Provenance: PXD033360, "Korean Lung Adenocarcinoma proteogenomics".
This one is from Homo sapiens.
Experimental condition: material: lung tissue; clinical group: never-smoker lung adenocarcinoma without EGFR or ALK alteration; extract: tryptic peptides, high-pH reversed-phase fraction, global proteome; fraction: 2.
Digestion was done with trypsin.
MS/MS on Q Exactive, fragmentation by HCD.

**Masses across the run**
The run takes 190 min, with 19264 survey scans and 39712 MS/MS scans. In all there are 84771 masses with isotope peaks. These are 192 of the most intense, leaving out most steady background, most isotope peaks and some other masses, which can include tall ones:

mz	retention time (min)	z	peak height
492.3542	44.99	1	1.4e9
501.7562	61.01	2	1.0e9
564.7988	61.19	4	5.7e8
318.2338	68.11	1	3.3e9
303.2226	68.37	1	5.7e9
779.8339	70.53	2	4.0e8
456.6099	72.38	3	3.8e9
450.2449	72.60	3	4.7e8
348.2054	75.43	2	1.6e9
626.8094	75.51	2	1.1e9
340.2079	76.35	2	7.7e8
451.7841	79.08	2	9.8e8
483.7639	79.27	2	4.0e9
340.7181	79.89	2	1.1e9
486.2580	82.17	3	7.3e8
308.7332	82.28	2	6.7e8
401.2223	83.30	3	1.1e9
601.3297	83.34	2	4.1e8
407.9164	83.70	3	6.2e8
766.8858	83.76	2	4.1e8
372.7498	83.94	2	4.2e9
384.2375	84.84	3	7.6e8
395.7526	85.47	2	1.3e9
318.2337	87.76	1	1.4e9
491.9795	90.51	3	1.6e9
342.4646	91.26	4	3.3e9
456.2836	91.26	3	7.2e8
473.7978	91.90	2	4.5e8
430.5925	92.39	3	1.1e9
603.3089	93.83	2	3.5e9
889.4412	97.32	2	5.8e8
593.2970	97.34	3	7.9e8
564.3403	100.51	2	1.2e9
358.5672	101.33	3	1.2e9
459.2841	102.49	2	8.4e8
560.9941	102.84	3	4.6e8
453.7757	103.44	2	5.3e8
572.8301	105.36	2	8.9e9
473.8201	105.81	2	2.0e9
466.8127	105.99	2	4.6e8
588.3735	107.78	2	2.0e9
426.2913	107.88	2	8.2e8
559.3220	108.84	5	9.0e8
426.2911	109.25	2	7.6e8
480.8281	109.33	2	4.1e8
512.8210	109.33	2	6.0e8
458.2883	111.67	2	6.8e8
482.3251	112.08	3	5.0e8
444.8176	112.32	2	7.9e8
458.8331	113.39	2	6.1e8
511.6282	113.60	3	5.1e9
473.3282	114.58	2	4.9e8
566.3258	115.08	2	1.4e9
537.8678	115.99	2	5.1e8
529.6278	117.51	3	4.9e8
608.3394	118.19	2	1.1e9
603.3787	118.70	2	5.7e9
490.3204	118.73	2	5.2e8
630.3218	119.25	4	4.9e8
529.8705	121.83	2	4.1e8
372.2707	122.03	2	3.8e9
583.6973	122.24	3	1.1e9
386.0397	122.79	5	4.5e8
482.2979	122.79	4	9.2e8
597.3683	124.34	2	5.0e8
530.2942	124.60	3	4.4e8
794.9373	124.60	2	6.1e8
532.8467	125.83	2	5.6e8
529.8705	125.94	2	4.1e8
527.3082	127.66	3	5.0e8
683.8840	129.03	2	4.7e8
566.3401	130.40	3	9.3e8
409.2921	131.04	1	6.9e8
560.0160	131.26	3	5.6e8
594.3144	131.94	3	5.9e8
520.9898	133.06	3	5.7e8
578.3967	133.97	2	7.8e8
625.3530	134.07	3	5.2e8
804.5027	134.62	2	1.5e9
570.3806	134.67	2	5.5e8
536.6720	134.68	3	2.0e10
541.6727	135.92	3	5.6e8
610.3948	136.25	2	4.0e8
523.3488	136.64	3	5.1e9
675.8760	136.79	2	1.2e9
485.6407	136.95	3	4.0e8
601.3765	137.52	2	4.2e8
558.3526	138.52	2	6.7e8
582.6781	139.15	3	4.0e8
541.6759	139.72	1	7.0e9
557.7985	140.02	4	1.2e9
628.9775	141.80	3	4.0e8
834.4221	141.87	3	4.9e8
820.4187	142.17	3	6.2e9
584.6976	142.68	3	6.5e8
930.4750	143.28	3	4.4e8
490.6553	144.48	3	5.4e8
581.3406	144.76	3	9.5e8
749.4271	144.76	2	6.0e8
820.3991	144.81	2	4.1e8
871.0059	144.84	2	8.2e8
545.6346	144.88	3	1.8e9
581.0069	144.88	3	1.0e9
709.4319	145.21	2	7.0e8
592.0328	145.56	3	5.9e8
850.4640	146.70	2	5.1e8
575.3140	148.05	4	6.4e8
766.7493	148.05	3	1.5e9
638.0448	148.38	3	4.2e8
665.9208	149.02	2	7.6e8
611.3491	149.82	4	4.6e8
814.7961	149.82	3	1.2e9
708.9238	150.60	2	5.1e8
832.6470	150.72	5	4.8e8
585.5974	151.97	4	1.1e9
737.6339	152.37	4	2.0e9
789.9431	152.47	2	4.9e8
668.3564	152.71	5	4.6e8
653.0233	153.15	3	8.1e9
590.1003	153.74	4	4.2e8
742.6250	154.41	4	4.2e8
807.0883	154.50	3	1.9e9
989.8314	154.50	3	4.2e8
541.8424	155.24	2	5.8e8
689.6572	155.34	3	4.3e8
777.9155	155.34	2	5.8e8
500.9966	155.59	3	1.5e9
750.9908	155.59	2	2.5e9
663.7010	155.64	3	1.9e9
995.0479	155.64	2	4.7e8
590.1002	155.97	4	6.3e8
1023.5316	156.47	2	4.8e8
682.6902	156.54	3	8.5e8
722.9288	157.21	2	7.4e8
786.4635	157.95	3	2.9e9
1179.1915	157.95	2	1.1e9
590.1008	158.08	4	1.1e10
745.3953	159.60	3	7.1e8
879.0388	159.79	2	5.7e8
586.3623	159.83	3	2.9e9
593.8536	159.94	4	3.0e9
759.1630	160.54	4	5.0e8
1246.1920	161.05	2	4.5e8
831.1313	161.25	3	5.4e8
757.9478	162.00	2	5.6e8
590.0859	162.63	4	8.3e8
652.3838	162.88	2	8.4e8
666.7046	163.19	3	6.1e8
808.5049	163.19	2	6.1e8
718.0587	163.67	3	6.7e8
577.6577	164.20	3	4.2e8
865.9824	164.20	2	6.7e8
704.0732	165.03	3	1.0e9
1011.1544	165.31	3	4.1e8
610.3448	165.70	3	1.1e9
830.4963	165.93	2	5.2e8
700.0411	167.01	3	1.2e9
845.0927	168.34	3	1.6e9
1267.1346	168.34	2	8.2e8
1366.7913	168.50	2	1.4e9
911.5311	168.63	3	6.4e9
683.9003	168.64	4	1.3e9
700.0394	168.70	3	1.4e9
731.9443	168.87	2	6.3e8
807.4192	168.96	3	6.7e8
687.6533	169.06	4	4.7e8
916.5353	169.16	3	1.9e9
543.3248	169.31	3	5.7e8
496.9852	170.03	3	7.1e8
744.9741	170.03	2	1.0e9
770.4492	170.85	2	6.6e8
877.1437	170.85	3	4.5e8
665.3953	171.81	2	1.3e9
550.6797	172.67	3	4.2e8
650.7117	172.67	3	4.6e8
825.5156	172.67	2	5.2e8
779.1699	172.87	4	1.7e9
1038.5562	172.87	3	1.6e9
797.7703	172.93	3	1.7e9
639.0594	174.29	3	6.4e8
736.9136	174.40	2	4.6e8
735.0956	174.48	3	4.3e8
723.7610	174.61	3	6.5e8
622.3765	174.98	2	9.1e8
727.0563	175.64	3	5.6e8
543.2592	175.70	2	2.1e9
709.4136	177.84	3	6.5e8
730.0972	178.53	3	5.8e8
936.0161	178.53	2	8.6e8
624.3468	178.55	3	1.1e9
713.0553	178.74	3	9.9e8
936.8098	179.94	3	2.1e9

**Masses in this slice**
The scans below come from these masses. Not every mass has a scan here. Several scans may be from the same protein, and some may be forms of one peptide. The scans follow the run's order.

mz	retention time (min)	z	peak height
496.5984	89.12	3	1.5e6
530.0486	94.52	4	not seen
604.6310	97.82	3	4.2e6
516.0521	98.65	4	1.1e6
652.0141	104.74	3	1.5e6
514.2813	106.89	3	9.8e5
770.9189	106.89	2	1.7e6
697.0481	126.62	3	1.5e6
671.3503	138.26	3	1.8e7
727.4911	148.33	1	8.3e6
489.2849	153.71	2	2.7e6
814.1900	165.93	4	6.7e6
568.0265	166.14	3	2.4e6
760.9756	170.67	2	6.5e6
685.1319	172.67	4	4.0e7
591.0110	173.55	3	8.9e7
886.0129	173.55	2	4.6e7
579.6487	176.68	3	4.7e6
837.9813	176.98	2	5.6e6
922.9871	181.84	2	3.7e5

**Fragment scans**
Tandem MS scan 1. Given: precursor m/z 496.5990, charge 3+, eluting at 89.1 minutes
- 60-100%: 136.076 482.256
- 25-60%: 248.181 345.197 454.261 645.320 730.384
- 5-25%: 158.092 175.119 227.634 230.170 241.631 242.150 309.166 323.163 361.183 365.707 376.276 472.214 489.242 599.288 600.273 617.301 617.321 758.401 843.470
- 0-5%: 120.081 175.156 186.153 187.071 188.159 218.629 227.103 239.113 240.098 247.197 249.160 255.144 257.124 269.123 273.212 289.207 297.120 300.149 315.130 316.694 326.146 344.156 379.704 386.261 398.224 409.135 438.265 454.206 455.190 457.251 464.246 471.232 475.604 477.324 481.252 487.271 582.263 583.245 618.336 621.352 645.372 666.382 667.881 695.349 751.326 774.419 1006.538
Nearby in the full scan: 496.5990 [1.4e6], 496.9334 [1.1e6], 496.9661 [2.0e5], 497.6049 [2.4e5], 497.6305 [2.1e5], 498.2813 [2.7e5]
First choice: (+229.16)-DHYILQQGER
Confidence in the match: very high
Other possibilities: none close
From: Phosphatidylinositide phosphatase SAC2 (INPP5F, Q9Y2H2)
Labelled peaks: 136.076: immonium Y | 158.092: y1-NH3 | 175.119: y1 | 187.071: int(GE) | 230.170: whole tag | 241.631: b2++ | 242.150: int(LQ) | 257.124: int(QQ) | 297.120: int(QGE-H2O) | 300.149: y5-H2O++ | 315.130: int(QGE) | 323.163: b3++ | 344.156: y3-NH3 | 345.197: b1 | 361.183: y3 | 379.704: b4++ | 454.261: a2 | 464.246: b2-H2O | 471.232: y4-H2O | 472.214: y4-NH3 | 482.256: b2 | 489.242: y4 | 599.288: y5-H2O | 600.273: y5-NH3 | 617.301: y5 | 617.321: a3 | 645.320: b3 | 730.384: y6 | 758.401: b4 | 843.470: y7 | 1006.538: y8

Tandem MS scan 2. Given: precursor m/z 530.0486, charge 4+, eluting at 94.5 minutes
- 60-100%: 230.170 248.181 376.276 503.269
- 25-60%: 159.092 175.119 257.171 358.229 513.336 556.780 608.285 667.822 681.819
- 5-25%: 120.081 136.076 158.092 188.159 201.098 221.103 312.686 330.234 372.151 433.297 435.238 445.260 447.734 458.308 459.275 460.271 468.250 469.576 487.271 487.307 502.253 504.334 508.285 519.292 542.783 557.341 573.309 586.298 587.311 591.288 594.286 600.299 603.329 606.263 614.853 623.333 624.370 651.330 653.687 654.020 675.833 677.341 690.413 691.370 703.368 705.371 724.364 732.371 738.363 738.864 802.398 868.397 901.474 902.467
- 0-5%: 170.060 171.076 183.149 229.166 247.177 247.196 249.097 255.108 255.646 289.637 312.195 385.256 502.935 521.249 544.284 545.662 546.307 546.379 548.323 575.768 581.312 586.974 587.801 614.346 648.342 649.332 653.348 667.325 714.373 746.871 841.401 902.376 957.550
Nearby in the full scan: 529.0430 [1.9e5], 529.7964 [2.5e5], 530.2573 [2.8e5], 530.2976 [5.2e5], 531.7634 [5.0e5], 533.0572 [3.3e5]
First choice: (+229.16)-QSTGERDGRPLWQK(+229.16) selected as M+1
Confidence in the match: very high
Other possibilities: none close
From: Phosphatidylinositide phosphatase SAC2 (INPP5F, Q9Y2H2)
Labelled peaks: 159.092: immonium W | 230.170: whole tag | 330.234: a1 | 358.229: b1 | 376.276: y1 | 445.260: b2 | 487.307: y2-NH3 | 502.253: b7++ | 504.334: y2 | 546.307: b3 | 557.341: y7++ | 586.298: b4-NH3 | 600.299: b9-NH3++ | 603.329: b4 | 614.853: y8++ | 648.342: b10-H2O++ | 690.413: y3 | 705.371: b11-NH3++ | 732.371: b5

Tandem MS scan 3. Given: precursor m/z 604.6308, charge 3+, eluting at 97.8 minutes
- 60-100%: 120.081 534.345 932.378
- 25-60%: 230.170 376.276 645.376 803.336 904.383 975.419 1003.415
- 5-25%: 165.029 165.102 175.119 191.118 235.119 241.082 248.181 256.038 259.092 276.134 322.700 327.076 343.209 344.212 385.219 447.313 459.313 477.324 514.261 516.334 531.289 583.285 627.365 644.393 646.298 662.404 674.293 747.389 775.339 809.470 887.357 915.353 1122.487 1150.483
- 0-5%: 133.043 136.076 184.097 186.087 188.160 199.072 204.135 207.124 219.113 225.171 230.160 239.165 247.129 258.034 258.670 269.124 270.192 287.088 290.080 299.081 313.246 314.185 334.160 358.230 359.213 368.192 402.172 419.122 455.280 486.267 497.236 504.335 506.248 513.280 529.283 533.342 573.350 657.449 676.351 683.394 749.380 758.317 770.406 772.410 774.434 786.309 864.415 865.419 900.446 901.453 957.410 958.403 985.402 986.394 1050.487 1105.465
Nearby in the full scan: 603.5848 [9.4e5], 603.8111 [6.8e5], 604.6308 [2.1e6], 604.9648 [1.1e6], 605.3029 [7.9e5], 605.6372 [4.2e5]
First choice: RLDEC(+57.02)EEAFQGTK(+229.16)
Confidence in the match: very high
Other possibilities: none close
From: Proteasome activator complex subunit 3 (PSME3, P61289)
Labelled peaks: 120.081: immonium F | 133.043: immonium C(cam) | 186.087: int(QG) | 191.118: int(AF-CO) | 219.113: int(AF) | 230.160: y2-H2O++ | 230.170: whole tag | 239.165: y2++ | 241.082: int(EE-H2O) | 258.670: y3-H2O++ | 259.092: int(EE) | 270.192: b2 | 276.134: int(FQ) | 290.080: int(EC(+57.02)) | 322.700: y4-H2O++ | 368.192: b3-NH3 | 376.276: y1 | 385.219: b3 | 402.172: b6++ | 419.122: int(EC(+57.02)E) | 459.313: y2-H2O | 477.324: y2 | 486.267: a4 | 497.236: b4-NH3 | 514.261: b4 | 516.334: y3-H2O | 534.345: y3 | 644.393: y4-H2O | 645.376: y4-NH3 | 646.298: a5 | 662.404: y4 | 674.293: b5 | 775.339: a6 | 786.309: b6-NH3 | 803.336: b6 | 809.470: y5 | 904.383: a7 | 915.353: b7-NH3 | 932.378: b7 | 975.419: a8 | 985.402: b8-H2O | 986.394: b8-NH3 | 1003.415: b8 | 1122.487: a9 | 1150.483: b9

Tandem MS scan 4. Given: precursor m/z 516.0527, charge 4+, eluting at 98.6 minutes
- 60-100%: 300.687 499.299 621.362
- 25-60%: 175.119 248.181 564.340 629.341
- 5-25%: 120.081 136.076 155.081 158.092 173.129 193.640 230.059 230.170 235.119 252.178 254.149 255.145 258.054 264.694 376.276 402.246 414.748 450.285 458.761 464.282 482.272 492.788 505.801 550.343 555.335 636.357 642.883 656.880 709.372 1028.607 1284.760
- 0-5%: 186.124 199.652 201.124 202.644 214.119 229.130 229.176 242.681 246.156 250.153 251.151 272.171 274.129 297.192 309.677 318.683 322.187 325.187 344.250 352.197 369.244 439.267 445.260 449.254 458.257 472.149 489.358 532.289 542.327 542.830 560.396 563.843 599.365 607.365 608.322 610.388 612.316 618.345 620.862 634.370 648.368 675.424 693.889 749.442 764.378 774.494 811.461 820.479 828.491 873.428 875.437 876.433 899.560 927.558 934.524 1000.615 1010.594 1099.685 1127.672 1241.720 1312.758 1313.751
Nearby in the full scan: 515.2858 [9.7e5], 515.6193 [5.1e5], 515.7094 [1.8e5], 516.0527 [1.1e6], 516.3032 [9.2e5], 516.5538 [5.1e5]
First choice: (+229.16)-RLQGSGVTVNALHPGVAR
Confidence in the match: very high
Other possibilities: none close
From: Retinol dehydrogenase 13 (RDH13, Q8NBN7)
Labelled peaks: 155.081: int(PG) | 158.092: y1-NH3 | 173.129: int(VT-CO) | 175.119: y1 | 186.124: int(VN-CO) | 193.640: b1++ | 201.124: int(VT) | 214.119: int(VN) | 229.130: y2-NH3 | 230.170: whole tag | 235.119: int(HP) | 246.156: y2 | 250.153: y5++ | 251.151: int(LH) | 254.149: int(PGV) | 318.683: y6++ | 322.187: int(ALH) | 325.187: int(PGVA) | 402.246: y4 | 414.748: b6++ | 464.282: b7++ | 482.272: y5-NH3 | 499.299: y5 | 505.801: b8-H2O++ | 555.335: b9-H2O++ | 564.340: b9++ | 610.388: b3-NH3 | 621.362: b10++ | 636.357: y6 | 648.368: b11-NH3++ | 656.880: b11++ | 749.442: y7 | 811.461: b6-NH3 | 820.479: y8 | 828.491: b6 | 899.560: a7 | 927.558: b7 | 934.524: y9 | 1000.615: a8 | 1010.594: b8-H2O | 1028.607: b8 | 1099.685: a9 | 1127.672: b9 | 1241.720: b10 | 1284.760: a11 | 1312.758: b11 | 1313.751: b11 isotope

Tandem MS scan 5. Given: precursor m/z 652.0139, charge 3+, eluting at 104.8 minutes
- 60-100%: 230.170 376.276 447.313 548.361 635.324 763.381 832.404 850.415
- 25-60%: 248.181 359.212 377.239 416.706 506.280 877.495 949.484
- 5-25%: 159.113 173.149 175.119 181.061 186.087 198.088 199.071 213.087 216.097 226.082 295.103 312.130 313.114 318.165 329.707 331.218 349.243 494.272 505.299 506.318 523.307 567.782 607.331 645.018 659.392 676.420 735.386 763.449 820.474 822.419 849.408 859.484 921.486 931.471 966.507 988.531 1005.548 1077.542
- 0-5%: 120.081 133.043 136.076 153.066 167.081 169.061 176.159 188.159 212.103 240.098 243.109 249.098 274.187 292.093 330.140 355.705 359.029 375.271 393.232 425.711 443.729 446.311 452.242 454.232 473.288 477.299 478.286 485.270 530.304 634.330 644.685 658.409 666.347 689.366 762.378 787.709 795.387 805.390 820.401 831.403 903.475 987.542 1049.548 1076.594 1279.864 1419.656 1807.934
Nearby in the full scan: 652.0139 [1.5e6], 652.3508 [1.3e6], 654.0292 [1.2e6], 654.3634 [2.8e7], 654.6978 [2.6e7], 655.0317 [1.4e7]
First choice: (+229.16)-EFEQSVQGGSQTAK(+229.16)
Confidence in the match: very high
Other possibilities: none close
From: FYVE, RhoGEF and PH domain-containing protein 5 (FGD5, Q6ZNL6)
Labelled peaks: 120.081: immonium F | 186.087: int(QG) | 198.088: int(QS-H2O) | 216.097: int(QS) | 230.170: whole tag | 243.109: int(QGG) | 329.707: y4-H2O++ | 330.140: int(QGGS) | 331.218: a1 | 359.212: b1 | 376.276: y1 | 447.313: y2 | 478.286: a2 | 494.272: y8-H2O++ | 506.280: b2 | 548.361: y3 | 607.331: a3 | 635.324: b3 | 658.409: y4-H2O | 659.392: y4-NH3 | 676.420: y4 | 735.386: a4 | 763.381: b4 | 763.449: y5 | 820.474: y6 | 822.419: a5 | 832.404: b5-H2O | 850.415: b5 | 859.484: y7-H2O | 877.495: y7 | 921.486: a6 | 931.471: b6-H2O | 949.484: b6 | 987.542: y8-H2O | 988.531: y8-NH3 | 1005.548: y8 | 1049.548: a7 | 1077.542: b7

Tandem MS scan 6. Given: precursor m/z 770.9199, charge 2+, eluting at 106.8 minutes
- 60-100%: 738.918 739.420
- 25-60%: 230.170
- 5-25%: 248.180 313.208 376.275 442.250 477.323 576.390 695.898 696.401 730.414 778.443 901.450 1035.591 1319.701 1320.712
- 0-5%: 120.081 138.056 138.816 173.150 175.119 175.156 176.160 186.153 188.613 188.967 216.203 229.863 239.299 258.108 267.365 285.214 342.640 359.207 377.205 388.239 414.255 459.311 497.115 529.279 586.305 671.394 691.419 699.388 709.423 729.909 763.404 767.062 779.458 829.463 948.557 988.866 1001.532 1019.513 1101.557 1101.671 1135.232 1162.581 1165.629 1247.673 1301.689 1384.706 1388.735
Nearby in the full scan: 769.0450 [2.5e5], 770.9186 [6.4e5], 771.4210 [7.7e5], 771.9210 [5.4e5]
First choice: (+229.16)-M(+15.99)ESGLSDVTK(+229.16)
Confidence in the match: high
Other possibilities: none close
From: Protein THEM6 (THEM6, Q8WUY1)
Labelled peaks: 230.170: whole tag | 376.275: y1 | 377.205: b1 | 442.250: b2-CH4SO | 459.311: y2-H2O | 477.323: y2 | 529.279: b3-CH4SO | 576.390: y3 | 586.305: b4-CH4SO | 691.419: y4 | 699.388: b5-CH4SO | 738.918: parent-CH4SO++ | 739.420: parent-CH4SO++ isotope | 778.443: y5 | 901.450: b7-CH4SO | 948.557: y7 | 1035.591: y8 | 1101.557: b9-CH4SO

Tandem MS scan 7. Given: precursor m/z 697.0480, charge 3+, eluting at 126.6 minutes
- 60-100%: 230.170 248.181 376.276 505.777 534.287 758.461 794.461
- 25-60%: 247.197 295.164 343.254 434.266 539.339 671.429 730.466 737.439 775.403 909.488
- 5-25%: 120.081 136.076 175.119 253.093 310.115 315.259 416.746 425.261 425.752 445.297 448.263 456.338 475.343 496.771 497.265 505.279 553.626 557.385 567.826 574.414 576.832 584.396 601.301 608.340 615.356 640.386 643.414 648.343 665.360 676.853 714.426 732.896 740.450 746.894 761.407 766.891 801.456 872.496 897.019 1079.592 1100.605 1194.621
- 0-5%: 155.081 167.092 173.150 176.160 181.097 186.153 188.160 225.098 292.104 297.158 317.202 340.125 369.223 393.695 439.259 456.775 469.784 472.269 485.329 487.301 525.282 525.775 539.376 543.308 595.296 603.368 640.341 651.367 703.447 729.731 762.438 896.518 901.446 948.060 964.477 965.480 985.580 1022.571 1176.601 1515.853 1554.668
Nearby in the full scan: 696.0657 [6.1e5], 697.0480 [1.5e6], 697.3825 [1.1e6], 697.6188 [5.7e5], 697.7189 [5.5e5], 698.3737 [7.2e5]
First choice: (+229.16)-LLTNSHDGLDGPTYK(+229.16)
Confidence in the match: very high
Other possibilities: none close
From: Proteasome activator complex subunit 3 (PSME3, P61289)
Labelled peaks: 136.076: immonium Y | 155.081: int(GP) | 225.098: int(SH) | 230.170: whole tag | 253.093: int(HD) | 310.115: int(HDG) | 315.259: a1 | 340.125: int(SHD) | 343.254: b1 | 369.223: y4++ | 376.276: y1 | 439.259: b6-H2O++ | 448.263: b6++ | 456.338: b2 | 496.771: b7-H2O++ | 497.265: b7-NH3++ | 505.777: b7++ | 525.282: b8-H2O++ | 525.775: b8-NH3++ | 534.287: b8++ | 539.339: y2 | 539.376: b3-H2O | 557.385: b3 | 640.386: y3 | 648.343: b10++ | 671.429: b4 | 676.853: b11++ | 730.466: a5 | 737.439: y4 | 740.450: b5-H2O | 758.461: b5 | 794.461: y5 | 909.488: y6 | 1022.571: y7 | 1079.592: y8 | 1176.601: y9-H2O | 1194.621: y9

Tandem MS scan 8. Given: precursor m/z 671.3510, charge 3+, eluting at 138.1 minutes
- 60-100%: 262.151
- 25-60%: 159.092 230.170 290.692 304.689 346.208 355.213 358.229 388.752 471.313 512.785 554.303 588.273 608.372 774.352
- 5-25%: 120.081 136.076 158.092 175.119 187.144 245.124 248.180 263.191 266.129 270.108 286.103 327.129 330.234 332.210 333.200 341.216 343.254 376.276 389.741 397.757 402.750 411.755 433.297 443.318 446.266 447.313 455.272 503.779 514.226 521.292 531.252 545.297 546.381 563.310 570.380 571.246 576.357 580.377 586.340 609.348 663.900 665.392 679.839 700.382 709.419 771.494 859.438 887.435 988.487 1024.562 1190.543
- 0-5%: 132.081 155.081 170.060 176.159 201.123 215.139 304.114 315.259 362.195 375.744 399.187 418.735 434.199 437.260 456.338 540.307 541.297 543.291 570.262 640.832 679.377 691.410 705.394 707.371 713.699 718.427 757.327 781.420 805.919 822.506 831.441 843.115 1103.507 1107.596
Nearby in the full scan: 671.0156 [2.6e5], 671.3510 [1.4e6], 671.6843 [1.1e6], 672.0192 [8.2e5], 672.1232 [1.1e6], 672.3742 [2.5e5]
First choice: (+229.16)-QLHTLSDTLWGPGDSR
Confidence in the match: very high
Other possibilities: none close
From: Carbonic anhydrase 9 (CA9, Q16790)
Labelled peaks: 155.081: int(GP) | 158.092: y1-NH3 | 159.092: immonium W | 175.119: y1 | 187.144: int(TL-CO) | 201.123: int(LS) | 215.139: int(TL) | 230.170: whole tag | 245.124: y2-NH3 | 262.151: y2 | 266.129: y5++ | 270.108: int(PGD) | 286.103: int(SDT-H2O) | 304.114: int(SDT) | 304.689: b3++ | 327.129: int(GPGD) | 330.234: a1 | 346.208: b4-H2O++ | 355.213: b4++ | 358.229: b1 | 402.750: b5-H2O++ | 411.755: b5++ | 434.199: y4 | 443.318: a2 | 446.266: b6-H2O++ | 455.272: b6++ | 471.313: b2 | 503.779: b7-H2O++ | 512.785: b7++ | 514.226: y5-NH3 | 531.252: y5 | 554.303: b8-H2O++ | 563.310: b8++ | 570.262: y6-H2O | 571.246: y6-NH3 | 580.377: a3 | 588.273: y6 | 608.372: b3 | 691.410: b4-H2O | 709.419: b4 | 757.327: y7-NH3 | 774.352: y7 | 781.420: b12-NH3++ | 822.506: b5 | 887.435: y8 | 988.487: y9 | 1024.562: b7 | 1103.507: y10 | 1107.596: b8-H2O | 1190.543: y11

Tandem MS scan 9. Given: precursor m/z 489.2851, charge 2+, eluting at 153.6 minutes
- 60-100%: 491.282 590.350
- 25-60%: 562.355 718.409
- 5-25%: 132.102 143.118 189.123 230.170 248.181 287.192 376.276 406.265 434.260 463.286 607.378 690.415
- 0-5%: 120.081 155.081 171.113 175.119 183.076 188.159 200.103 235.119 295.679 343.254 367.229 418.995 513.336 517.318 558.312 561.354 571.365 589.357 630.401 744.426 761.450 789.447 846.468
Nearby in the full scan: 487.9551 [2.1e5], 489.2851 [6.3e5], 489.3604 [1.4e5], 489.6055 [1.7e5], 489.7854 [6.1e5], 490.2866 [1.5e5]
First choice: (+229.16)-GFGVQAGL
Confidence in the match: very high
Other possibilities: none close
From: NADH dehydrogenase [ubiquinone] flavoprotein 2, mitochondrial (NDUFV2, P19404)
Labelled peaks: 120.081: immonium F | 132.102: y1 | 171.113: y2-H2O | 189.123: y2 | 200.103: int(QA) | 230.170: whole tag | 287.192: b1 | 406.265: a2 | 434.260: b2 | 463.286: a3 | 491.282: b3 | 562.355: a4 | 590.350: b4 | 690.415: a5 | 718.409: b5 | 761.450: a6 | 789.447: b6 | 846.468: b7

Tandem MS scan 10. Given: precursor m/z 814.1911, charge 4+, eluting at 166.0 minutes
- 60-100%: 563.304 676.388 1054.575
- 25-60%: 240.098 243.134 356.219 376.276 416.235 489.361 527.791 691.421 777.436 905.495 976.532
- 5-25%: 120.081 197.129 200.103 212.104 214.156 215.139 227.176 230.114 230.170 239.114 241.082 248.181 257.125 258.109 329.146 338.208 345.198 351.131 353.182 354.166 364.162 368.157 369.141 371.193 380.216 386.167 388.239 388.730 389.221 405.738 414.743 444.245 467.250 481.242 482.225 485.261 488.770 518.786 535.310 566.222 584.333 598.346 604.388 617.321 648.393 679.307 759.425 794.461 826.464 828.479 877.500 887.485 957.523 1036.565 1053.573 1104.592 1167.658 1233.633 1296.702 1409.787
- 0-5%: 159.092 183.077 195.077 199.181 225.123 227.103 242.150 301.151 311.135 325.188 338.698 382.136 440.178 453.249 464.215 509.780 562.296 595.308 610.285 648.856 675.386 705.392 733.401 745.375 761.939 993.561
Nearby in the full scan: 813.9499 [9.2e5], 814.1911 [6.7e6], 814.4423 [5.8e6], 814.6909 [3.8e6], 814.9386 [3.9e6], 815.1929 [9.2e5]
First choice: (+229.16)-DAFITQAQEQQIELLEIPEHSDIK(+229.16)
Confidence in the match: very high
Other possibilities: none close
From: CWF19-like protein 1 (CWF19L1, Q69YN2)
Labelled peaks: 120.081: immonium F | 197.129: int(IT-H2O) | 199.181: int(LL-CO) | 200.103: int(QA) | 212.104: int(TQ-H2O) | 214.156: int(QI-CO) | 215.139: int(IT) | 225.123: int(IE-H2O) | 227.103: int(PE) | 227.176: int(LL) | 230.114: int(TQ) | 230.170: whole tag | 240.098: int(QE-H2O) | 242.150: int(QI) | 243.134: int(IE) | 257.125: int(QQ) | 258.109: int(QE) | 301.151: int(TQA) | 311.135: int(AQE-H2O) | 329.146: int(AQE) | 338.208: int(IEL-H2O) | 345.198: b1 | 353.182: int(QIE-H2O) | 356.219: int(IEL) | 364.162: int(PEH) | 368.157: int(QEQ-H2O) | 371.193: int(QIE) | 376.276: y1 | 386.167: int(QEQ) | 388.239: a2 | 405.738: y5-H2O++ | 414.743: y5++ | 416.235: b2 | 485.261: int(ELLE) | 489.361: y2 | 518.786: y7-H2O++ | 527.791: y7++ | 535.310: a3 | 563.304: b3 | 566.222: int(PEHSD) | 584.333: y8++ | 604.388: y3 | 648.393: a4 | 648.856: y9++ | 676.388: b4 | 679.307: int(PEHSDI) | 691.421: y4 | 705.392: y10++ | 759.425: b5-H2O | 761.939: y11++ | 777.436: b5 | 826.464: y12++ | 828.479: y5 | 877.500: a6 | 887.485: b6-H2O | 905.495: b6 | 957.523: y6 | 976.532: b7 | 1036.565: y7-H2O | 1054.575: y7 | 1104.592: b8 | 1167.658: y8 | 1233.633: b9 | 1296.702: y9 | 1409.787: y10

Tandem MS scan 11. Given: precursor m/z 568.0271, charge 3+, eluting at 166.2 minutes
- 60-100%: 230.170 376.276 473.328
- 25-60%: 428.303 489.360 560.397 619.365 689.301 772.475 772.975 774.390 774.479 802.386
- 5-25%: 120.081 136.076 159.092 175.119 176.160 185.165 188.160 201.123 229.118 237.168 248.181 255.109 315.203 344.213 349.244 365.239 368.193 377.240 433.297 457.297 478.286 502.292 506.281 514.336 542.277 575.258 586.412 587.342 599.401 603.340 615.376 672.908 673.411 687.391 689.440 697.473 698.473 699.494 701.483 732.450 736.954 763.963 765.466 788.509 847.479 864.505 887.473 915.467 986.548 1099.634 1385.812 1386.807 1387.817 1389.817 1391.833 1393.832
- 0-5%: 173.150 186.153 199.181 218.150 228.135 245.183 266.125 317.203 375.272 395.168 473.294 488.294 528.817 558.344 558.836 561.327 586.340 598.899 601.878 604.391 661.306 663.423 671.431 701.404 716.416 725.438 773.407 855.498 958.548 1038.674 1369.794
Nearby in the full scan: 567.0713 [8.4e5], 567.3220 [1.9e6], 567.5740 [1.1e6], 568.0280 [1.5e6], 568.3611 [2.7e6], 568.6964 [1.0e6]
First choice: (+229.16)-FELLDRILPK(+229.16)
Confidence in the match: very high
Other possibilities: none close
From: SWI/SNF-related matrix-associated actin-dependent regulator of chromatin subfamily A member 2 (SMARCA2, P51531) (or a close relative)
Labelled peaks: 120.081: immonium F | 230.170: whole tag | 237.168: y2++ | 349.244: a1 | 376.276: y1 | 377.240: b1 | 428.303: y5++ | 473.328: y2 | 478.286: a2 | 502.292: b6++ | 506.281: b2 | 558.836: b7++ | 586.412: y3 | 598.899: y8++ | 615.376: b8++ | 619.365: b3 | 663.423: y9++ | 699.494: y4 | 732.450: b4 | 847.479: b5 | 986.548: b6-NH3 | 1099.634: b7-NH3

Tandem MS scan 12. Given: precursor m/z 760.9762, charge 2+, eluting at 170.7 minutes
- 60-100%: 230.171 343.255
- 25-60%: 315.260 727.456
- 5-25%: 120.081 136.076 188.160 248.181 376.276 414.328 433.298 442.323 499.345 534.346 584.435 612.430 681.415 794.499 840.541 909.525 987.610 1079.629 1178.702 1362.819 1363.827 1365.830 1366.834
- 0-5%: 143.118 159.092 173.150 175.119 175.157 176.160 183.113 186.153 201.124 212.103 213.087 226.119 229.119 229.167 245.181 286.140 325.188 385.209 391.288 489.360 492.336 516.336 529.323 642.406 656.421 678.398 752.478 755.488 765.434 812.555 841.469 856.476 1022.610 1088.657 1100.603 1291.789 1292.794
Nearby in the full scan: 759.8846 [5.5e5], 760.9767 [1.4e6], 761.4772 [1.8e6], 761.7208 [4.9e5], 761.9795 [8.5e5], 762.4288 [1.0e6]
First choice: (+229.16)-LVGIDIFTGK(+229.16)
Confidence in the match: very high
Other possibilities: none close
From: Eukaryotic translation initiation factor 5A-1 (EIF5A, P63241) (or a close relative)
Labelled peaks: 120.081: immonium F | 201.124: int(ID-CO) | 229.119: int(ID) | 230.171: whole tag | 286.140: int(GID) | 315.260: a1 | 343.255: b1 | 376.276: y1 | 385.209: int(VGID) | 414.328: a2 | 433.298: y2 | 442.323: b2 | 499.345: b3 | 516.336: y3-H2O | 534.346: y3 | 584.435: a4 | 612.430: b4 | 681.415: y4 | 727.456: b5 | 794.499: y5 | 840.541: b6 | 909.525: y6 | 987.610: b7 | 1022.610: y7 | 1079.629: y8 | 1088.657: b8 | 1178.702: y9

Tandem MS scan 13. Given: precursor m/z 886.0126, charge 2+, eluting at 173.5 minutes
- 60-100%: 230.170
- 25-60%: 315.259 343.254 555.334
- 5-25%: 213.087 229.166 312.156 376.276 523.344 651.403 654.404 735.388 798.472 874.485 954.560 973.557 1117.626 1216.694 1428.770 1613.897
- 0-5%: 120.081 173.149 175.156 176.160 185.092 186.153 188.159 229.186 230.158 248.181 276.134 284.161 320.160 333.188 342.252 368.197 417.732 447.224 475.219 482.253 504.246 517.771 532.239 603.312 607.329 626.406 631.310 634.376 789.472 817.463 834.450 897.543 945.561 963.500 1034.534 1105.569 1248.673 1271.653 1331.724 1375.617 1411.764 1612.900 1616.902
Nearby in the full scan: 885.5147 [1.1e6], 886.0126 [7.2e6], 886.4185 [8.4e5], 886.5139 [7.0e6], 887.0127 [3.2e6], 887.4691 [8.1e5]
First choice: (+229.16)-LPDVYGVFQFK(+229.16)
Confidence in the match: very high
Other possibilities: none close
From: Dolichyl-diphosphooligosaccharide--protein glycosyltransferase 48 kDa subunit (DDOST, P39656)
Labelled peaks: 120.081: immonium F | 185.092: int(PD-CO) | 213.087: int(PD) | 230.170: whole tag | 276.134: int(FQ) | 312.156: int(PDV) | 315.259: a1 | 320.160: int(VYG) | 343.254: b1 | 376.276: y1 | 475.219: int(PDVY) | 523.344: y2 | 532.239: int(PDVYG) | 555.334: b3 | 626.406: a4 | 631.310: int(PDVYGV) | 634.376: y3-NH3 | 651.403: y3 | 654.404: b4 | 789.472: a5 | 798.472: y4 | 817.463: b5 | 874.485: b6 | 897.543: y5 | 945.561: a7 | 954.560: y6 | 973.557: b7 | 1117.626: y7 | 1216.694: y8 | 1248.673: b9 | 1331.724: y9 | 1428.770: y10
Probably mixed in: (+229.16)-FTEQVEAAVEALSSDPAQPM(+15.99)DENEFIDASR, charge 4, m/z 886.17; its peaks: 333.188: y3 | 607.329: b3 | 735.388: b4 | 963.500: b6 | 1034.534: b7 | 1105.569: b8

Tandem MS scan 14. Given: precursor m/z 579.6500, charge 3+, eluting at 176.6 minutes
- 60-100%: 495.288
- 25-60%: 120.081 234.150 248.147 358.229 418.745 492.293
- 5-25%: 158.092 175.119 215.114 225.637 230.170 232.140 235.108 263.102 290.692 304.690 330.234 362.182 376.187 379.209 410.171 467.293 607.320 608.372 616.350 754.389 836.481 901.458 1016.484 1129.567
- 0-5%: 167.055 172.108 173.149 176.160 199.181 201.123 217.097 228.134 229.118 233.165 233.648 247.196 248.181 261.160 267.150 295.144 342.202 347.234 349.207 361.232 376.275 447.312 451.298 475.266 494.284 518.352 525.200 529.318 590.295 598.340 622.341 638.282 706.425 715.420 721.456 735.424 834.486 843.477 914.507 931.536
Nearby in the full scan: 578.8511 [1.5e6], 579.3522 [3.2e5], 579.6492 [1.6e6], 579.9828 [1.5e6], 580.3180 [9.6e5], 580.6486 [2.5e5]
First choice: (+229.16)-QHLLDFFDIFGR
Confidence in the match: very high
Other possibilities: none close
From: Hamartin (TSC1, Q92574)
Labelled peaks: 120.081: immonium F | 158.092: y1-NH3 | 175.119: y1 | 201.123: int(LD-CO) | 215.114: y2-NH3 | 229.118: int(LD) | 230.170: whole tag | 232.140: y2 | 233.165: int(IF-CO) | 235.108: int(DF-CO) | 248.147: b2++ | 261.160: int(IF) | 263.102: int(DF) | 267.150: int(FF-CO) | 295.144: int(FF) | 304.690: b3++ | 330.234: a1 | 342.202: int(LLD) | 358.229: b1 | 361.232: b4++ | 362.182: y3-NH3 | 376.187: int(LDF) | 379.209: y3 | 410.171: int(DFF) | 418.745: b5++ | 467.293: a2 | 475.266: y4-NH3 | 492.293: y4 | 495.288: b2 | 525.200: int(DFFD) | 590.295: y5-NH3 | 607.320: y5 | 608.372: b3 | 721.456: b4 | 754.389: y6 | 836.481: b5 | 901.458: y7 | 1016.484: y8 | 1129.567: y9

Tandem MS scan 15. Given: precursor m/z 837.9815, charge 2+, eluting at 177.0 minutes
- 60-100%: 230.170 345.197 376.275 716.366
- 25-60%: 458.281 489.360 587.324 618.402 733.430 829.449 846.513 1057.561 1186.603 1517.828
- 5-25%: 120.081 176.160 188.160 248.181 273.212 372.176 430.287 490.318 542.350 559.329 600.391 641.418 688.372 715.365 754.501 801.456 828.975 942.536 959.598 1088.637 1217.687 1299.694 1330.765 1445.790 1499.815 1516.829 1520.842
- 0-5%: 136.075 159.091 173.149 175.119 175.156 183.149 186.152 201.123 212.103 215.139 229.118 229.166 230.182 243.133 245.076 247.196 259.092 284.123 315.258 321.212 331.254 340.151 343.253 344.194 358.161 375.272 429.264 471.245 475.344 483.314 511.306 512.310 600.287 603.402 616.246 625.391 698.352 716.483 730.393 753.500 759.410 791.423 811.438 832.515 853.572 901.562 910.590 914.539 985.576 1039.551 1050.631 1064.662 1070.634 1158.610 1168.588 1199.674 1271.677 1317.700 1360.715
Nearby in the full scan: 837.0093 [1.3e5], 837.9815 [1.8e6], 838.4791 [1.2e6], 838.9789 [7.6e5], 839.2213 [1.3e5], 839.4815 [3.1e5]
First choice: (+229.16)-DIEEIIDELK(+229.16)
Confidence in the match: very high
Other possibilities: none close
From: NADH dehydrogenase [ubiquinone] flavoprotein 2, mitochondrial (NDUFV2, P19404)
Labelled peaks: 201.123: int(ID-CO) | 215.139: int(IE-CO) | 229.118: int(ID) | 230.170: whole tag | 243.133: int(IE) | 245.076: int(DE) | 259.092: int(EE) | 340.151: int(IDE-H2O) | 345.197: b1 | 358.161: int(IDE) | 372.176: int(IEE) | 376.275: y1 | 430.287: a2 | 458.281: b2 | 471.245: int(EIID) | 489.360: y2 | 559.329: a3 | 587.324: b3 | 600.391: y3-H2O | 618.402: y3 | 688.372: a4 | 698.352: b4-H2O | 716.366: b4 | 733.430: y4 | 801.456: a5 | 811.438: b5-H2O | 828.975: parent-H2O++ | 829.449: b5 | 846.513: y5 | 914.539: a6 | 942.536: b6 | 959.598: y6 | 1039.551: b7-H2O | 1057.561: b7 | 1070.634: y7-H2O | 1088.637: y7 | 1158.610: a8 | 1168.588: b8-H2O | 1186.603: b8 | 1199.674: y8-H2O | 1217.687: y8 | 1299.694: b9 | 1330.765: y9
Probably mixed in: (+229.16)-AQLVLVGATFPEGVGQLLNK(+229.16), charge 3, m/z 838.17; its peaks: 429.264: b2 | 490.318: y2 | 542.350: b3 | 603.402: y3 | 641.418: b4 | 716.483: y4 | 754.501: b5 | 853.572: b6 | 901.562: y6 | 910.590: b7

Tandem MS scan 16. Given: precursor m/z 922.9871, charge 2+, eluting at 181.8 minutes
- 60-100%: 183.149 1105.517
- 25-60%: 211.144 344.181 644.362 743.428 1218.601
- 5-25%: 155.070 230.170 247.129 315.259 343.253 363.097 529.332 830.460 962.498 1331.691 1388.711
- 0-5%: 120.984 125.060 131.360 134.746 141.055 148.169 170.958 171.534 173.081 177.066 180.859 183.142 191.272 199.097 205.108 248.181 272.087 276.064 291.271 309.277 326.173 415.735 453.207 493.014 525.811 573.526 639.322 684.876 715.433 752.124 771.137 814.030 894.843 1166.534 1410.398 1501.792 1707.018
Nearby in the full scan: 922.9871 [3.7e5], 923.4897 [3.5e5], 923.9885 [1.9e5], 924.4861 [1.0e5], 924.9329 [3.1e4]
First choice: (+229.16)-LWDVSC(+57.02)DLLGLPID
Confidence in the match: very high
Other possibilities: none close
From: Retinol dehydrogenase 11 (RDH11, Q8TC12)
Labelled peaks: 183.149: int(LP-CO) | 211.144: int(LP) | 230.170: whole tag | 247.129: y2 | 276.064: int(C(+57.02)D) | 315.259: a1 | 326.173: y3-H2O | 343.253: b1 | 344.181: y3 | 363.097: int(SC(+57.02)D) | 529.332: b2 | 644.362: b3 | 715.433: a4 | 743.428: b4 | 830.460: b5 | 1105.517: b7 | 1218.601: b8 | 1331.691: b9 | 1388.711: b10 | 1501.792: b11

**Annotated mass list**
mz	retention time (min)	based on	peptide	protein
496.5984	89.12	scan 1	(+229.16)-DHYILQQGER	INPP5F
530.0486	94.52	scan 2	(+229.16)-QSTGERDGRPLWQK(+229.16) selected as M+1	INPP5F
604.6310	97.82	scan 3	RLDEC(+57.02)EEAFQGTK(+229.16)	PSME3
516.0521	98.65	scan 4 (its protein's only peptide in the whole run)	(+229.16)-RLQGSGVTVNALHPGVAR	RDH13 (rests on one peptide)
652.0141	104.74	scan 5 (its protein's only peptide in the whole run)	(+229.16)-EFEQSVQGGSQTAK(+229.16)	FGD5 (rests on one peptide)
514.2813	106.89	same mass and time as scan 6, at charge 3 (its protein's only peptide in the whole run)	(+229.16)-M(+15.99)ESGLSDVTK(+229.16)	THEM6 (rests on one peptide)
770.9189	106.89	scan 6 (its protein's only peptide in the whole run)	(+229.16)-M(+15.99)ESGLSDVTK(+229.16)	THEM6 (rests on one peptide)
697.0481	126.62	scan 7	(+229.16)-LLTNSHDGLDGPTYK(+229.16)	PSME3
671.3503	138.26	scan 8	(+229.16)-QLHTLSDTLWGPGDSR	CA9
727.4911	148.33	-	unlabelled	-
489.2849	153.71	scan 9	(+229.16)-GFGVQAGL	NDUFV2
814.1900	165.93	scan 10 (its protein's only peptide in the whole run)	(+229.16)-DAFITQAQEQQIELLEIPEHSDIK(+229.16)	CWF19L1 (rests on one peptide)
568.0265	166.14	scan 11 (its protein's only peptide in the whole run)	(+229.16)-FELLDRILPK(+229.16)	SMARCA2 (or a close relative) (rests on one peptide)
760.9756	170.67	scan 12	(+229.16)-LVGIDIFTGK(+229.16)	EIF5A (or a close relative)
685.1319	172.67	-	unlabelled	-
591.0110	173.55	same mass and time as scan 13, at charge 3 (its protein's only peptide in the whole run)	(+229.16)-LPDVYGVFQFK(+229.16)	DDOST (rests on one peptide)
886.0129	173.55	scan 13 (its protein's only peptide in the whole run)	(+229.16)-LPDVYGVFQFK(+229.16)	DDOST (rests on one peptide)
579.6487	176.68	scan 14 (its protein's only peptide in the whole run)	(+229.16)-QHLLDFFDIFGR	TSC1 (rests on one peptide)
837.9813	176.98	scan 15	(+229.16)-DIEEIIDELK(+229.16)	NDUFV2
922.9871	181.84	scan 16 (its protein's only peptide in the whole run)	(+229.16)-LWDVSC(+57.02)DLLGLPID	RDH11 (rests on one peptide)

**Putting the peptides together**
- Scans 1 and 2: 2 peptides of Phosphatidylinositide phosphatase SAC2 (INPP5F, Q9Y2H2). These scans cover residues 8-17 and 191-204 of its 1132 residues.
- Scans 3 and 7: 2 peptides of Proteasome activator complex subunit 3 (PSME3, P61289). These scans cover residues 71-85 and 88-100 of its 254 residues.
- Scans 9 and 15: 2 peptides of NADH dehydrogenase [ubiquinone] flavoprotein 2, mitochondrial (NDUFV2, P19404). These scans cover residues 200-209 and 242-249 of its 249 residues.